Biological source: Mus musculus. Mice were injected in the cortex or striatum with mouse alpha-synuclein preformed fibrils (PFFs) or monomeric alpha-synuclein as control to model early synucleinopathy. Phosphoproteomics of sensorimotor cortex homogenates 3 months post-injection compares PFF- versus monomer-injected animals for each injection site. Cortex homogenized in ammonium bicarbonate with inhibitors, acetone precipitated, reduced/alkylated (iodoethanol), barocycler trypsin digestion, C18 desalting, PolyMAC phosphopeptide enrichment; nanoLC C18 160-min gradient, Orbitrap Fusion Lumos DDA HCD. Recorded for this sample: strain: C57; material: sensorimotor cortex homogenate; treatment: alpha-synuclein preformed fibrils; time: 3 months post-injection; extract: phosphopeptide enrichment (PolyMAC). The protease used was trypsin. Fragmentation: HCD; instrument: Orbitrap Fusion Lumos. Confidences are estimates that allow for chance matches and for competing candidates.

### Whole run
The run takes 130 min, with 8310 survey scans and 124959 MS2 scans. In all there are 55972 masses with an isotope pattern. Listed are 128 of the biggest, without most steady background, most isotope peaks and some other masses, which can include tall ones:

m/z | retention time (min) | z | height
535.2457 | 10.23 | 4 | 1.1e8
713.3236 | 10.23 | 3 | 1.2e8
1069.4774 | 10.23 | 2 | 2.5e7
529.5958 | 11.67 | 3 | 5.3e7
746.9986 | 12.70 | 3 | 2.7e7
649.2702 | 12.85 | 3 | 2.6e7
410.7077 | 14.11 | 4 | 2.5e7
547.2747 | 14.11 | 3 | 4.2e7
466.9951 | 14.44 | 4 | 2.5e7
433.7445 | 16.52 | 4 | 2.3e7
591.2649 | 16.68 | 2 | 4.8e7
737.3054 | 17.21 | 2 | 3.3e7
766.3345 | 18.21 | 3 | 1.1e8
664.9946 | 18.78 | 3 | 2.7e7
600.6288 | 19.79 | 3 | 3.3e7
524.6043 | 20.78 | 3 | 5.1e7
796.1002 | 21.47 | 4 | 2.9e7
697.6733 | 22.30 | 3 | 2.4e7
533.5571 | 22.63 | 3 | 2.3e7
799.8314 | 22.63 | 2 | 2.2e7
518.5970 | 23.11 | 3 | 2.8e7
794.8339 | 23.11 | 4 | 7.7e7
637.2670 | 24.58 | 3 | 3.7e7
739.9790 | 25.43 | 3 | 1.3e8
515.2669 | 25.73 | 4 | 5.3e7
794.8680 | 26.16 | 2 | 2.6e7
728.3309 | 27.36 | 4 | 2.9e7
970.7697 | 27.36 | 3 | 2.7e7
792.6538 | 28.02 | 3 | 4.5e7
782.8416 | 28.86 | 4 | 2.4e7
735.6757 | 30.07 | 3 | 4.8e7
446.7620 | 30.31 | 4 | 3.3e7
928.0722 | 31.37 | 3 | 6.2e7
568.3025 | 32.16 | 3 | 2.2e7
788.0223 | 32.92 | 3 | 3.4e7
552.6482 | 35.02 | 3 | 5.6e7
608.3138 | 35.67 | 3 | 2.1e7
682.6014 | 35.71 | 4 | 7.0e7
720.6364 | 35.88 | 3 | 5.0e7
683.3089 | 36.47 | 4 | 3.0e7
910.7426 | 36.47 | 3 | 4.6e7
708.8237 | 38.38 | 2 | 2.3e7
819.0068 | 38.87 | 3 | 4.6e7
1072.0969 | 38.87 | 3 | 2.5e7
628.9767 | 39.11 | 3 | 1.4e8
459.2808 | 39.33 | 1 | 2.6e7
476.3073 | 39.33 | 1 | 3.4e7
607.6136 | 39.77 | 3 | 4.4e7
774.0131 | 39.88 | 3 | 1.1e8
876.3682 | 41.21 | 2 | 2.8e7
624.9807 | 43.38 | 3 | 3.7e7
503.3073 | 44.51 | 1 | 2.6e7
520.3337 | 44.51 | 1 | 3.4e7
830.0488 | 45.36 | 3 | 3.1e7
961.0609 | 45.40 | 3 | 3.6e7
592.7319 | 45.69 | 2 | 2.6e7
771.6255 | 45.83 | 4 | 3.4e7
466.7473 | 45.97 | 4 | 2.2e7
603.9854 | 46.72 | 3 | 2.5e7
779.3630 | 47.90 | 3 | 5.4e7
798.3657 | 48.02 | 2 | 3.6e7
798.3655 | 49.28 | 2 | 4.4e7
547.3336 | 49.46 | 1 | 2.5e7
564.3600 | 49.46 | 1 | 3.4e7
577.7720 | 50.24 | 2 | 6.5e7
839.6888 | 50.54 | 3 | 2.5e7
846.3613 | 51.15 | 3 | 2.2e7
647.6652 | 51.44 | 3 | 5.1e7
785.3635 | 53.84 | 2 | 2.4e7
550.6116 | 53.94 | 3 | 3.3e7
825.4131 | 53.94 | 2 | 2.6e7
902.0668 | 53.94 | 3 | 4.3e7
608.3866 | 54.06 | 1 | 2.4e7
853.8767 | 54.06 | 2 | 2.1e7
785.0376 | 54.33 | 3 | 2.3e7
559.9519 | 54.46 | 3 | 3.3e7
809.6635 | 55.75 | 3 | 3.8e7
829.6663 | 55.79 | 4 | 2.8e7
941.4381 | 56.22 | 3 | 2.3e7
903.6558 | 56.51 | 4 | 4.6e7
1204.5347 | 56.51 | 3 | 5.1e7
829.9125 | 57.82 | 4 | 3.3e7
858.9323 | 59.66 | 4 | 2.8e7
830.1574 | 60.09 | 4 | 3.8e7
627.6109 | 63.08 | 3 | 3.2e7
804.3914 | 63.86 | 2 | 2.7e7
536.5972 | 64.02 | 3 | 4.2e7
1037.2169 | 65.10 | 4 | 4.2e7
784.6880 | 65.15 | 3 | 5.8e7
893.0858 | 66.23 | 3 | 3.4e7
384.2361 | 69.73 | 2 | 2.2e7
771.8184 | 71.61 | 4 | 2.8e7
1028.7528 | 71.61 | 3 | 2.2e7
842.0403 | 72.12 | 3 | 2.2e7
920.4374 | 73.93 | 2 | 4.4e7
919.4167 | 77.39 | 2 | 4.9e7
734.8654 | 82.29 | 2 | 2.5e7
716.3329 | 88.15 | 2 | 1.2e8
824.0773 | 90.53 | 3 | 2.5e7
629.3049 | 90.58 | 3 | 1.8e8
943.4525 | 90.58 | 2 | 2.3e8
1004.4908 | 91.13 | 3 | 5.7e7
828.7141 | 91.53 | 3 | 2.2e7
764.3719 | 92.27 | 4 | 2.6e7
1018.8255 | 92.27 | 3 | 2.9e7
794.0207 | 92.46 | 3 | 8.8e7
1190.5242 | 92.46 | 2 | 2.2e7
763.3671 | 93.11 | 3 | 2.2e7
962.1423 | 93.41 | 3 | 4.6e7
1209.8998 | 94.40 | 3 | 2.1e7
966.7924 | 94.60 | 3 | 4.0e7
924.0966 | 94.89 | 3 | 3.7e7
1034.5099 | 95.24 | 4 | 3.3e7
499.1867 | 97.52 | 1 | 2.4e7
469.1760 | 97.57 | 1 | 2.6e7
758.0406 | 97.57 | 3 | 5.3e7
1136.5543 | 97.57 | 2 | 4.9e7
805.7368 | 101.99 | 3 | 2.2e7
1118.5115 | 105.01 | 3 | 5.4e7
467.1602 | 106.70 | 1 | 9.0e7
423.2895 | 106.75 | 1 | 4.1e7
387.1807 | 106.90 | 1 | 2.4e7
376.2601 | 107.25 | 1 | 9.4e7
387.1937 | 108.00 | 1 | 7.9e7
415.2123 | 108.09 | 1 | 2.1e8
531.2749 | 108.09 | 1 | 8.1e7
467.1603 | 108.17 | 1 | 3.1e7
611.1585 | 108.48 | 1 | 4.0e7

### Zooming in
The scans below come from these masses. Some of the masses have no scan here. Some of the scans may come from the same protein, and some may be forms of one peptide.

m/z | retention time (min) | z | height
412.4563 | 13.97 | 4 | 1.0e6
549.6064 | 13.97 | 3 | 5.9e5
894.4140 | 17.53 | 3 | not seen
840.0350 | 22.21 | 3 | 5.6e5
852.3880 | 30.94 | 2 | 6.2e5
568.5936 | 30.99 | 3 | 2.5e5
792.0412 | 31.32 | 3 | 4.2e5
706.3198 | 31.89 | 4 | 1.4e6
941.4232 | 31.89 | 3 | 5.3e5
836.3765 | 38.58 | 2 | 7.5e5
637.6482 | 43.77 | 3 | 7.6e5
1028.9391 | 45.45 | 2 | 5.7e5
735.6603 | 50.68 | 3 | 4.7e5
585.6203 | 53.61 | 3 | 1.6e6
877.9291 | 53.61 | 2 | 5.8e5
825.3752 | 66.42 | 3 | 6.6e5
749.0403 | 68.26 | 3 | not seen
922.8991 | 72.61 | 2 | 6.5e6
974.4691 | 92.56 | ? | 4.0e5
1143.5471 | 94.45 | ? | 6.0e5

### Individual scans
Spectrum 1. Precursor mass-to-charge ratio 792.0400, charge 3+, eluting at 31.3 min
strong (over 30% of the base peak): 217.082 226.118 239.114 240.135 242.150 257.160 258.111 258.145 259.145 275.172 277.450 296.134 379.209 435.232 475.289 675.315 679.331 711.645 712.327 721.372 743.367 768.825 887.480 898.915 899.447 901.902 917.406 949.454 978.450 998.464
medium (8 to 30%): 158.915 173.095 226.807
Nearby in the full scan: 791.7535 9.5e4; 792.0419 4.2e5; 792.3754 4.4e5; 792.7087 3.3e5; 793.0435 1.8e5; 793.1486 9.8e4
Assignments: b3+ = 379.209; y2-NH3+ = 258.145; y8+ = 887.480; y4+ = 475.289; y2+ = 275.172; b2+ = 242.150; y2-H2O+ = 257.160; internal-GPA = 226.118; b9-H2O+ = 917.406; y19++ = 998.464; internal-HTG = 296.134
First choice: LQHTGPADDGATRS(+79.97)PSIDSIQK (50%) / LQHTGPADDGAT(+79.97)RSPSIDSIQK (5%)
The site of the modification is ambiguous.

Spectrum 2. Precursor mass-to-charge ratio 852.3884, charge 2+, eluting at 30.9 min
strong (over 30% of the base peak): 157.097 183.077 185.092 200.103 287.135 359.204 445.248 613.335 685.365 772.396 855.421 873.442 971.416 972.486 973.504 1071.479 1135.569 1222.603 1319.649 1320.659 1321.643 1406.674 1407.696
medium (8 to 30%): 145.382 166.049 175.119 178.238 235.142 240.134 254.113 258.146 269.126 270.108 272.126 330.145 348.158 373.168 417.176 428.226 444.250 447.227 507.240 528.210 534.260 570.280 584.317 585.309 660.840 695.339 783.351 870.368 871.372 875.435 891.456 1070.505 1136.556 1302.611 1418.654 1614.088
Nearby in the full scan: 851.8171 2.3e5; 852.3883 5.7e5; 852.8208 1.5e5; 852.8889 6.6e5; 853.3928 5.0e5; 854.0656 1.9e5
Assignments: y9-H3PO4+ = 873.442; y3+ = 359.204; b2+ = 200.103; y13-H3PO4+ iso1 = 1320.659; y9+ = 971.416; y13-H3PO4+ = 1319.649; y8-H3PO4+ = 772.396; internal-SP = 185.092; internal-GV = 157.097; b2-NH3+ = 183.077; b3+ = 287.135; y11-H3PO4+ = 1135.569; y12-H3PO4+ = 1222.603; y14-H3PO4+ = 1406.674; y7-H3PO4+ = 685.365; y4-H3PO4+ = 428.226; internal-TGV-H2O = 240.134; internal-SPS-H2O = 254.113; y1+ = 175.119; y7+ = 783.351; y8+ = 870.368; y6-H3PO4+ = 584.317; internal-SPS = 272.126; internal-TGV = 258.146; b3-NH3+ = 270.108; b3-H2O+ = 269.126
First choice: AQSPSYVTSTGVS(+79.97)PSR (98%)

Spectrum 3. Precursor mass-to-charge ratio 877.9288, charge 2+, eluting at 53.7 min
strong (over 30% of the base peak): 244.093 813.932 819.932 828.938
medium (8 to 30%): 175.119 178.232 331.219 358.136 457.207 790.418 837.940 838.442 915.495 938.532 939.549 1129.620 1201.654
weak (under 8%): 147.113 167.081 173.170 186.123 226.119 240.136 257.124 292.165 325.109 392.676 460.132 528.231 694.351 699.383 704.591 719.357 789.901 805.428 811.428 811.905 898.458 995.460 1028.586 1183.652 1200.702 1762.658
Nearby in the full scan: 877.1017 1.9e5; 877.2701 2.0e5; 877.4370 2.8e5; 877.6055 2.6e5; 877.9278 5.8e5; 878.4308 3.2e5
Assignments: parent-H3PO4++ = 828.938; b2+ = 244.093; b3+ = 358.136; y1+ = 175.119; b4+ = 457.207; y8-H3PO4+ = 915.495; y10-H3PO4+ = 1129.620; y2+ = 331.219; y14-H2O++ = 811.905; y9-H3PO4+ = 1028.586; y8-H2O+ = 995.460
First choice: NENVATLSVSS(+79.97)LERR (40%) / NENVATLSVS(+79.97)SLERR (35%) / NENVATLS(+79.97)VSSLERR (20%)
The site of the modification is ambiguous.

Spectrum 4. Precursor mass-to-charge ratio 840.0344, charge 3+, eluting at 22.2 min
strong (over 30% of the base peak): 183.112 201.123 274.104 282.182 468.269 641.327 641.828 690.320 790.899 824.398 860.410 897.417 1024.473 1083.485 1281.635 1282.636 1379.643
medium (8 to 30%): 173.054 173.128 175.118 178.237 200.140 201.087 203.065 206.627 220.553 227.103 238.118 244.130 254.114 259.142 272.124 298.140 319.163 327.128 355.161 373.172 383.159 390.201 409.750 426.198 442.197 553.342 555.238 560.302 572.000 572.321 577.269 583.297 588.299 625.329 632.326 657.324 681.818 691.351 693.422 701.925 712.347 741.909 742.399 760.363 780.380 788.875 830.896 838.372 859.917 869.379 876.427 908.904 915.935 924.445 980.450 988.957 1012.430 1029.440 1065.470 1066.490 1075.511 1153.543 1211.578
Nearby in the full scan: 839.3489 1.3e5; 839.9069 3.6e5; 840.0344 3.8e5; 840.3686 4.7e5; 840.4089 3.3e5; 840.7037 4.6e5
Assignments: none made
First choice: none found

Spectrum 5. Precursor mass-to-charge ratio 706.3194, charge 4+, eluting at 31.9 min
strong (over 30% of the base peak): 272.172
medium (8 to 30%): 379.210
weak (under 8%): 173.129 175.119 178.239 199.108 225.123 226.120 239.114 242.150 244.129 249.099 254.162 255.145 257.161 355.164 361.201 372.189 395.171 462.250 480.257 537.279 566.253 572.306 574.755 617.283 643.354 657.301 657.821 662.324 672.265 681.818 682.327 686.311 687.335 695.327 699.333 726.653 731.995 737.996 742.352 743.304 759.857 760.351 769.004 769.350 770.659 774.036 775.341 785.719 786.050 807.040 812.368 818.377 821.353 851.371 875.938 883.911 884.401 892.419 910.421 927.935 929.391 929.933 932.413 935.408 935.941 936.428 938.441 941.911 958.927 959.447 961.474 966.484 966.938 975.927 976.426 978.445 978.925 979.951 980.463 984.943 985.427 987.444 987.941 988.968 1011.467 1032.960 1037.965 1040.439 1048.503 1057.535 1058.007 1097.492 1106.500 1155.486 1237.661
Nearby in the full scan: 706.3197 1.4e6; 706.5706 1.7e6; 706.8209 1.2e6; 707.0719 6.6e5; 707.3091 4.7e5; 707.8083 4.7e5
Assignments: y2+ = 272.172; b3+ = 379.210; y1+ = 175.119; internal-HT = 239.114; b2+ = 242.150; internal-QKD = 372.189; y5+ = 643.354; b3-H2O+ = 361.201; b4+ = 480.257; y2-NH3+ = 255.145; b2-NH3+ = 225.123; b14-H3PO4++ = 695.327; y2-H2O+ = 254.162; y12-NH3++ = 743.304; internal-KD = 244.129; b5+ = 537.279; internal-GPA = 226.120; b4-H2O+ = 462.250; y13-NH3++ = 821.353; internal-QK = 257.161; parent-H3PO4++++ = 681.818; y11-H3PO4+ = 1237.661
First choice: LQHTGPADDGATRS(+79.97)PS(+79.97)IDSIQKDPR (40%) / LQHTGPADDGATRS(+79.97)PSIDS(+79.97)IQKDPR (35%) / LQHTGPADDGAT(+79.97)RS(+79.97)PSIDSIQKDPR (5%)
The site of the modification is ambiguous.

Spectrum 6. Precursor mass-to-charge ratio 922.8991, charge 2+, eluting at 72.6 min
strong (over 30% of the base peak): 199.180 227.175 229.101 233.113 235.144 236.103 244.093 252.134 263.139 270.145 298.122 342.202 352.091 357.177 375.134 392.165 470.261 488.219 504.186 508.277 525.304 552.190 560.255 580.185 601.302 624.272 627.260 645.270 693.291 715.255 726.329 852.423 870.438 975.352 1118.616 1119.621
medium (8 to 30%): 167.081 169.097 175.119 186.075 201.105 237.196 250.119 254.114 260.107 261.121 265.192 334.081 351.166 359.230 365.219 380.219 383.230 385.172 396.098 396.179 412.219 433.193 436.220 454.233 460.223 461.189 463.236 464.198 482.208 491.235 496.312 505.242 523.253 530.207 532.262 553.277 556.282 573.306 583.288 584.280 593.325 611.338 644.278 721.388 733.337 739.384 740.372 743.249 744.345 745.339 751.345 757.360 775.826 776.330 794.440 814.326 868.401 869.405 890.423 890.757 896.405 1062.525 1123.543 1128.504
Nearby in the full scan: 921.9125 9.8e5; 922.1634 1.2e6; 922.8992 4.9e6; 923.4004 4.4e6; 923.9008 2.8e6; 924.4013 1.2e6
Assignments: internal-LDQ = 357.177; b5+ = 601.302; internal-LDQM = 488.219; b8+ = 870.438; b2+ = 227.175; y2+ = 233.113; a2+ = 199.180; b4+ = 470.261; internal-PSS(+79.97)PM = 580.185; internal-DQM = 375.134; y8+ = 975.352; internal-PMY = 392.165; y5+ = 624.272; internal-PAT = 270.145; internal-PAT-H2O = 252.134; y6-H3PO4+ = 693.291; internal-PSS(+79.97) = 352.091; b3+ = 342.202; b8-H2O+ = 852.423; internal-PSS(+79.97)PMY = 743.249; internal-PMYV = 491.235; b11-H3PO4+ = 1123.543; y3+ = 396.179; b5-NH3+ = 584.280; b5-H2O+ = 583.288; a5+ = 573.306; internal-S(+79.97)PM = 396.098; internal-PSS(+79.97)-H2O = 334.081; internal-PATPS = 454.233
First choice: ILDQMPATPSS(+79.97)PMYVD (90%) / ILDQMPATPS(+79.97)SPMYVD (10%)
The site of the modification is ambiguous.

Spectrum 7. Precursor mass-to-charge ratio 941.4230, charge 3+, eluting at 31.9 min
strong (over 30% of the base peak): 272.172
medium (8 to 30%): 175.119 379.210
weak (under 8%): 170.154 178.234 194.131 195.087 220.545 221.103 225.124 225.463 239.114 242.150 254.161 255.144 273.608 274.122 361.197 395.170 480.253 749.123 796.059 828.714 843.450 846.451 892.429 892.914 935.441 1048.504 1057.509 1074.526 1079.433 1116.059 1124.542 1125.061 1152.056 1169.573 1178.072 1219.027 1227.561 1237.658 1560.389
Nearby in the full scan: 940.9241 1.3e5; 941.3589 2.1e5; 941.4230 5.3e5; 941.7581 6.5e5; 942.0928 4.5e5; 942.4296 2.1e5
Assignments: y2+ = 272.172; y1+ = 175.119; b3+ = 379.210; y11-H3PO4+ = 1237.658; internal-HT = 239.114; y2-NH3+ = 255.144; b2+ = 242.150; b4+ = 480.253; b3-H2O+ = 361.197; y2-H2O+ = 254.161; b17++ = 892.914; b2-NH3+ = 225.124; internal-HT-H2O = 221.103
First choice: LQHTGPADDGATRS(+79.97)PSIDS(+79.97)IQKDPR (45%) / LQHTGPADDGATRS(+79.97)PS(+79.97)IDSIQKDPR (25%) / LQHTGPADDGAT(+79.97)RSPSIDS(+79.97)IQKDPR (5%)
The site of the modification is ambiguous.

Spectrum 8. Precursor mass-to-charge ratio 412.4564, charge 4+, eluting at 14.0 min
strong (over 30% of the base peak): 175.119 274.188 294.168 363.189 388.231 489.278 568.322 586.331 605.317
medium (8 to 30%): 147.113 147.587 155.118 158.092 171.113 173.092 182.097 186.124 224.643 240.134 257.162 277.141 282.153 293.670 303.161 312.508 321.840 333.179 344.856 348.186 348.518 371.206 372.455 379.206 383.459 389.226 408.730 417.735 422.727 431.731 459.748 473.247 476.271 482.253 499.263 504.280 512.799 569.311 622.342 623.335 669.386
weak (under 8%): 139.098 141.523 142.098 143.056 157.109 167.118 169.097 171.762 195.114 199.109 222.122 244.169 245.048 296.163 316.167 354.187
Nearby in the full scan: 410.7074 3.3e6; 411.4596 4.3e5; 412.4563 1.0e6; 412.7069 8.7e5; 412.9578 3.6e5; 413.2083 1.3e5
Assignments: y3+ = 388.231; y4+ = 489.278; y1+ = 175.119; b2+ = 294.168; y5+ = 586.331; b5-H3PO4+ = 605.317; b3-H3PO4+ = 363.189; y5-H2O+ = 568.322; y2+ = 274.188; b8-H3PO4++ = 482.253; b2++ = 147.587; b7-H3PO4++ = 431.731; y5++ = 293.670; b3-H3PO4++ = 182.097; y3-NH3+ = 371.206; b2-NH3+ = 277.141; internal-TP-CO = 171.113; y1-NH3+ = 158.092; b4-H3PO4+ = 476.271; y2-NH3+ = 257.162; b5-H3PO4++ = 303.161; y1-H2O+ = 157.109; internal-TP = 199.109
First choice: RHS(+79.97)IEKETPTNVR (99%)

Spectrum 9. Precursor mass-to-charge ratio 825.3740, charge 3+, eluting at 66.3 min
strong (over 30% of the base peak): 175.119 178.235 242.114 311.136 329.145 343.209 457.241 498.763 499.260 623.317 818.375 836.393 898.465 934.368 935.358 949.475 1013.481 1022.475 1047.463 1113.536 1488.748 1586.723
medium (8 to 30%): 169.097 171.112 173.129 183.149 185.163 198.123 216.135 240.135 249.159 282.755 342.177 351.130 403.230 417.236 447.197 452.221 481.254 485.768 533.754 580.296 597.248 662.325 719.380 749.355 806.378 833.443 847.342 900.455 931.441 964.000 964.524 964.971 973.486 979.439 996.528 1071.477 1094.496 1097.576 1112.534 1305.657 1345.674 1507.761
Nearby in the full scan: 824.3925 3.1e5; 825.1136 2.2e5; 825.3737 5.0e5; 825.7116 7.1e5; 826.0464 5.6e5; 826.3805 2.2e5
Assignments: y8-H3PO4+ = 836.393; y3+ = 343.209; y8+ = 934.368; y9-H3PO4+ = 949.475; y5-H3PO4+ = 499.260; y14-H2O+ = 1586.723; y9+ = 1047.463; y1+ = 175.119; y7-H3PO4+ = 749.355; y10-H3PO4+ = 1112.534; b2+ = 171.112; y7+ = 847.342; y6-H3PO4+ = 662.325; y5+ = 597.248
First choice: GLYPGS(+79.97)SKPSPIYISSYSS(+79.97)PAR (25%) / GLYPGSS(+79.97)KPSPIYISSYSS(+79.97)PAR (25%) / GLYPGSSKPS(+79.97)PIYISSYSS(+79.97)PAR (20%) / GLYPGSSKPS(+79.97)PIYISSYS(+79.97)SPAR (5%)
The site of the modification is ambiguous.

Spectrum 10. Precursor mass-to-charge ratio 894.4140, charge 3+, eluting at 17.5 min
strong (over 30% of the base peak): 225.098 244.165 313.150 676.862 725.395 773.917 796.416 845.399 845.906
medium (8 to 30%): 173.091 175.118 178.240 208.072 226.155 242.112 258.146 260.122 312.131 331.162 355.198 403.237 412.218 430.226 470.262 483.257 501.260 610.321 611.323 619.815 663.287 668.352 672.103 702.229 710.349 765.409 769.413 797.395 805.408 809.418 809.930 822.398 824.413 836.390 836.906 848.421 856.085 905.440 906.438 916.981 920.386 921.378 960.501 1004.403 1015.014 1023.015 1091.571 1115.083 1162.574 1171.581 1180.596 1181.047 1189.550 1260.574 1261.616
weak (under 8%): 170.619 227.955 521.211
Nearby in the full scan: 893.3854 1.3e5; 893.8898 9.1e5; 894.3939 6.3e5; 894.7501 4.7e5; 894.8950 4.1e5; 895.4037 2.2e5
Assignments: y14++ = 773.917; b2+ = 225.098; internal-QPS = 313.150; y12++ = 676.862; y13++ = 725.395; y19++ = 1023.015; y17++ = 916.981; b3+ = 312.131; y11-NH3++ = 619.815; y14-NH3++ = 765.409; y12-NH3++ = 668.352; y1+ = 175.118
First choice: SHSGTS(+79.97)PDNTAPPPPPPRPQPSHSR (70%) / SHSGT(+79.97)SPDNTAPPPPPPRPQPSHSR (15%) / SHS(+79.97)GTSPDNTAPPPPPPRPQPSHSR (5%)
The site of the modification is ambiguous.

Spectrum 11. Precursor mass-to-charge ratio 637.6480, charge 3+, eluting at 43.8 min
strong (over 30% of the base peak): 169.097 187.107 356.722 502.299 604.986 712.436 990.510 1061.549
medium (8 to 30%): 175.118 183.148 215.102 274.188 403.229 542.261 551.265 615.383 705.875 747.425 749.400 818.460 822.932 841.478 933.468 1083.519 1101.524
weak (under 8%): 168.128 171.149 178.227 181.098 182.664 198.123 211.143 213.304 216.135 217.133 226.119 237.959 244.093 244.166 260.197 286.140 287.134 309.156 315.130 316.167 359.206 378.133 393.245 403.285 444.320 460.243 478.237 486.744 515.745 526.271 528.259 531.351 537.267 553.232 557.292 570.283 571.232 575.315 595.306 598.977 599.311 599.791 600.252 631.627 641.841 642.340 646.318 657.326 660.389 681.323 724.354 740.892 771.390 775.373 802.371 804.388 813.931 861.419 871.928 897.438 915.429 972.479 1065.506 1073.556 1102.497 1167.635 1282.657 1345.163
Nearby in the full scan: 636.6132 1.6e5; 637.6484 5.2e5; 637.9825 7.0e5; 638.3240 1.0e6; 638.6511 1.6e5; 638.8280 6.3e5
Assignments: none made
First choice: no reliable match

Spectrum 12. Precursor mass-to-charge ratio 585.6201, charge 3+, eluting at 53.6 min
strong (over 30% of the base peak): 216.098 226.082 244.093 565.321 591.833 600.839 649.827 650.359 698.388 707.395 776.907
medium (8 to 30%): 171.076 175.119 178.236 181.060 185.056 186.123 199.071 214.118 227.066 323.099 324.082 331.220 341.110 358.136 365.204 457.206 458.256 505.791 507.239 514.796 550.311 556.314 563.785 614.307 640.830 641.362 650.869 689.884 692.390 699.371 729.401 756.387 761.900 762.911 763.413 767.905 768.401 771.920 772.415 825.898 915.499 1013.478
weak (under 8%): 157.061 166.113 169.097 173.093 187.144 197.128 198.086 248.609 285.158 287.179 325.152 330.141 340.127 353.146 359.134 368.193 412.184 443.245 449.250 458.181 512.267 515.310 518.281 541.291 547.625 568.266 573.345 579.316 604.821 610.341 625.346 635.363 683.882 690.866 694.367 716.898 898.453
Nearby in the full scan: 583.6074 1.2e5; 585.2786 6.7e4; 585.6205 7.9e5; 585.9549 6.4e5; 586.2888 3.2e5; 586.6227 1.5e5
Assignments: y13-H3PO4++ = 707.395; y11-H3PO4++ = 600.839; b2+ = 244.093; a2+ = 216.098; y10-H3PO4++ = 565.321; y11++ = 649.827; b2-H2O+ = 226.082; y10++ = 614.307; b3+ = 358.136; y12++ = 699.371; y9-H3PO4++ = 514.796; y1+ = 175.119; y4-NH3+ = 556.314; y13++ = 756.387; y2+ = 331.220; y8-H3PO4+ = 915.499; y8++ = 507.239; y9++ = 563.785; y8-H3PO4++ = 458.256; internal-NV = 214.118; internal-NV-CO = 186.123; b2-NH3+ = 227.066; y6-H3PO4++ = 365.204; y14-H3PO4++ iso1 = 772.415; b4+ = 457.206; y11-H2O++ = 640.830; y6-H3PO4+ = 729.401; b3-NH3+ = 341.110; y8+ = 1013.478; y14-H3PO4++ = 771.920; y4+ = 573.345; b3-H2O+ = 340.127; internal-NVA = 285.158; y4++ = 287.179; a3+ = 330.141; internal-AT = 173.093; y2++ = 166.113
First choice: NENVATLSVSS(+79.97)LERR (45%) / NENVATLSVS(+79.97)SLERR (45%)
The site of the modification is ambiguous.

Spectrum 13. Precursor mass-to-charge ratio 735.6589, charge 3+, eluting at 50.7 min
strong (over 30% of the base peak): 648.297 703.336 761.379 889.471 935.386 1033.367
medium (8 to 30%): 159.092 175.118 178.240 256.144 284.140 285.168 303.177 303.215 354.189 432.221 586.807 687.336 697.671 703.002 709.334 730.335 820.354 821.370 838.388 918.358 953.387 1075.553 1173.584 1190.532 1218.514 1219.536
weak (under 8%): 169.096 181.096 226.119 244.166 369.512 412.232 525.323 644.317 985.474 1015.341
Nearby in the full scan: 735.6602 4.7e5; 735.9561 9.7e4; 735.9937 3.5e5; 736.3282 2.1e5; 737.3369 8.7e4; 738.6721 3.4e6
Assignments: y6+ = 761.379; b8-H3PO4+ = 935.386; y7+ = 889.471; y5+ = 648.297; parent-H3PO4+++ iso1 = 703.336; b8+ = 1033.367; parent-H3PO4+++ = 703.002; internal-PW = 284.140; y9++ = 586.807; y2+ = 303.177; y3+ = 432.221; internal-PW-CO = 256.144; y8+ = 1075.553; immonium W = 159.092; y1+ = 175.118; b3-H3PO4+ = 354.189; b7-H3PO4+ = 820.354; b10-H3PO4+ = 1218.514; b2+ = 285.168; b14-H3PO4++ = 838.388; b8-H2O+ = 1015.341; internal-PWKI = 525.323; internal-PWK = 412.232; y10++ = 644.317
First choice: RQS(+79.97)SSYEDPWKITDEQR (60%) / RQSS(+79.97)SYEDPWKITDEQR (20%) / RQSSS(+79.97)YEDPWKITDEQR (15%)
The site of the modification is ambiguous.

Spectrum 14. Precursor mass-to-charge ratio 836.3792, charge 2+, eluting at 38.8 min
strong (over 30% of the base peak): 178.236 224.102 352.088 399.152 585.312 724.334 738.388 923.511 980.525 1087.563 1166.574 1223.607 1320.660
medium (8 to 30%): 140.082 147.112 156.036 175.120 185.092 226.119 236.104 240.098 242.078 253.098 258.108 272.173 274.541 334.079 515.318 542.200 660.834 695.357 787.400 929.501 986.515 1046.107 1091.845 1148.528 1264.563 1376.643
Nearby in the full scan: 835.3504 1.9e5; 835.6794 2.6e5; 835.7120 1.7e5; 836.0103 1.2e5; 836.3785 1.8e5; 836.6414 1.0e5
Assignments: y11+ = 980.525; y7+ = 585.312; y15+ = 1320.660; y10+ = 923.511; y13+ = 1166.574; y14+ = 1223.607; b3+ = 352.088; y15++ = 660.834; b3-H2O+ = 334.079; y16-H3PO4++ = 695.357; parent-H3PO4++ = 787.400; y2+ = 272.173; b2+ = 185.092; internal-PQ = 226.119; y1+ = 175.120
First choice: PSS(+79.97)PGGEGPQLGAAGGPR (98%)

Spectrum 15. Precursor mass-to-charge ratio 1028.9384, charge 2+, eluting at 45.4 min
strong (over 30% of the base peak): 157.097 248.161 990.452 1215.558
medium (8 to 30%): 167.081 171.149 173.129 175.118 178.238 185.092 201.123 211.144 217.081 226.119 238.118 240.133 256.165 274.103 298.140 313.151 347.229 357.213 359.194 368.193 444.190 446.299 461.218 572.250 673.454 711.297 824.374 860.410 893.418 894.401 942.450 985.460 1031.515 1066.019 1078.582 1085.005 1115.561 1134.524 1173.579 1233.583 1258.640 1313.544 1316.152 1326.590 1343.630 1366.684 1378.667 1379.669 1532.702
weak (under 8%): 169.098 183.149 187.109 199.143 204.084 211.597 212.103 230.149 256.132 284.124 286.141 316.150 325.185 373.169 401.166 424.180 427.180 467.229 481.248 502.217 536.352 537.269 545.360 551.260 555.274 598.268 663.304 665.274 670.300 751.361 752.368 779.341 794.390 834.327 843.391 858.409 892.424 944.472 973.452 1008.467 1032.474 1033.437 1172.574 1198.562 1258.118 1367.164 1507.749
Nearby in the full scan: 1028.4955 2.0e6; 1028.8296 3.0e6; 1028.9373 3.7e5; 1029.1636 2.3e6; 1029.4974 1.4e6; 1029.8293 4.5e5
Assignments: y11-H3PO4+ = 1215.558; y9-H3PO4+ = 990.452; internal-PSAGMQ = 572.250; y11+ = 1313.544; internal-PSAG = 313.151; y6+ = 711.297; internal-PSAGM = 444.190; y12-H3PO4+ = 1343.630; y1+ = 175.118; y7+ = 824.374; b6-H2O+ = 467.229; b7-H2O+ = 598.268; y5+ = 551.260
First choice: TAPSAGMQPQPS(+79.97)LC(+57.02)SSAMR (90%)

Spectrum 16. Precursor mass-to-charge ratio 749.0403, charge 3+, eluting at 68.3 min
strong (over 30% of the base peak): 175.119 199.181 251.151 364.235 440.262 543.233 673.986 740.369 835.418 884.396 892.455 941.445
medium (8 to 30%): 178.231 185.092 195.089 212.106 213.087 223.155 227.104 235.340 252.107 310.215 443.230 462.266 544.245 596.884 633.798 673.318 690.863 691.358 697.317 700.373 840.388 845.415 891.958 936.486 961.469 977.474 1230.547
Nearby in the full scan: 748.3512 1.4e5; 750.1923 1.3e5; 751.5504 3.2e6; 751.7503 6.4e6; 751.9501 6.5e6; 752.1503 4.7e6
Assignments: b3+ = 364.235; y4+ = 440.262; y16-H3PO4++ = 835.418; y1+ = 175.119; y17-H3PO4++ iso1 = 892.455; y16++ = 884.396; a2+ = 199.181; y8+ = 961.469; y11++ = 633.798; y17-H3PO4++ = 891.958; y18+++ = 673.318; b13++ = 690.863
First choice: LIHLSMAPDASFPTRS(+79.97)PPAR at M+1 (70%) / LIHLSMAPDAS(+79.97)FPTRSPPAR at M+1 (20%)
The site of the modification is ambiguous.

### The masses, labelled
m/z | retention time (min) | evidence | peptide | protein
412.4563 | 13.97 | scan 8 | RHS(+79.97)IEKETPTNVR | Spire1
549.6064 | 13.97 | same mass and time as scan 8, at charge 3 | RHS(+79.97)IEKETPTNVR | Spire1
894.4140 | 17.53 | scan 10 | SHSGTS(+79.97)PDNTAPPPPPPRPQPSHSR (site uncertain) | Reps1
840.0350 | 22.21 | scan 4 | unlabelled | -
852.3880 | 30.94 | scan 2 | AQSPSYVTSTGVS(+79.97)PSR | Pkp4
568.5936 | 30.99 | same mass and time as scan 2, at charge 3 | AQSPSYVTSTGVS(+79.97)PSR | Pkp4
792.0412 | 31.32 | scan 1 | LQHTGPADDGATRS(+79.97)PSIDSIQK (only a guess) | Pkp4, if the peptide is right
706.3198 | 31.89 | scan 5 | LQHTGPADDGATRS(+79.97)PS(+79.97)IDSIQKDPR (only a guess) | Pkp4, if the peptide is right
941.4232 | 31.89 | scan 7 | LQHTGPADDGATRS(+79.97)PSIDS(+79.97)IQKDPR (only a guess) | Pkp4, if the peptide is right
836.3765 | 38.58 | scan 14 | PSS(+79.97)PGGEGPQLGAAGGPR | Spire1
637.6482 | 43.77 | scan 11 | unlabelled | -
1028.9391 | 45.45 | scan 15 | TAPSAGMQPQPS(+79.97)LC(+57.02)SSAMR | Camk2g
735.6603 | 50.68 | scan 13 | RQS(+79.97)SSYEDPWKITDEQR (site uncertain) | Reps1
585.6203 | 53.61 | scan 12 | NENVATLSVSS(+79.97)LERR (site uncertain) | Adgrb1
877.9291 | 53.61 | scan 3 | NENVATLSVSS(+79.97)LERR (site uncertain) | Adgrb1
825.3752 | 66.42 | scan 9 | GLYPGS(+79.97)SKPSPIYISSYSS(+79.97)PAR (only a guess) | Pkp4, if the peptide is right
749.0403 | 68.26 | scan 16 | LIHLSMAPDASFPTRS(+79.97)PPAR at M+1 (site uncertain) | Adgrb1
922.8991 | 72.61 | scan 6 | ILDQMPATPSS(+79.97)PMYVD (site uncertain) | Map2k4
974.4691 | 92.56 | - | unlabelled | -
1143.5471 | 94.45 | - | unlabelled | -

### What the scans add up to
- Scans 3, 12 and 16: 2 peptides of Adhesion G protein-coupled receptor B1 (Adgrb1, Q3UHD1). These scans cover residues 1375-1394 and 1457-1471 of its 1582 residues.
- Scans 8 and 14: 2 peptides of Spire type actin nucleation factor 1 (Spire1, A0A5H1ZRL1). These scans cover residues 4-21 and 508-520 of its 743 residues.
- Scans 10 and 13: 2 peptides of RalBP1-associated Eps domain-containing protein 1 (Reps1, O54916). These scans cover residues 270-286 and 534-558 of its 795 residues.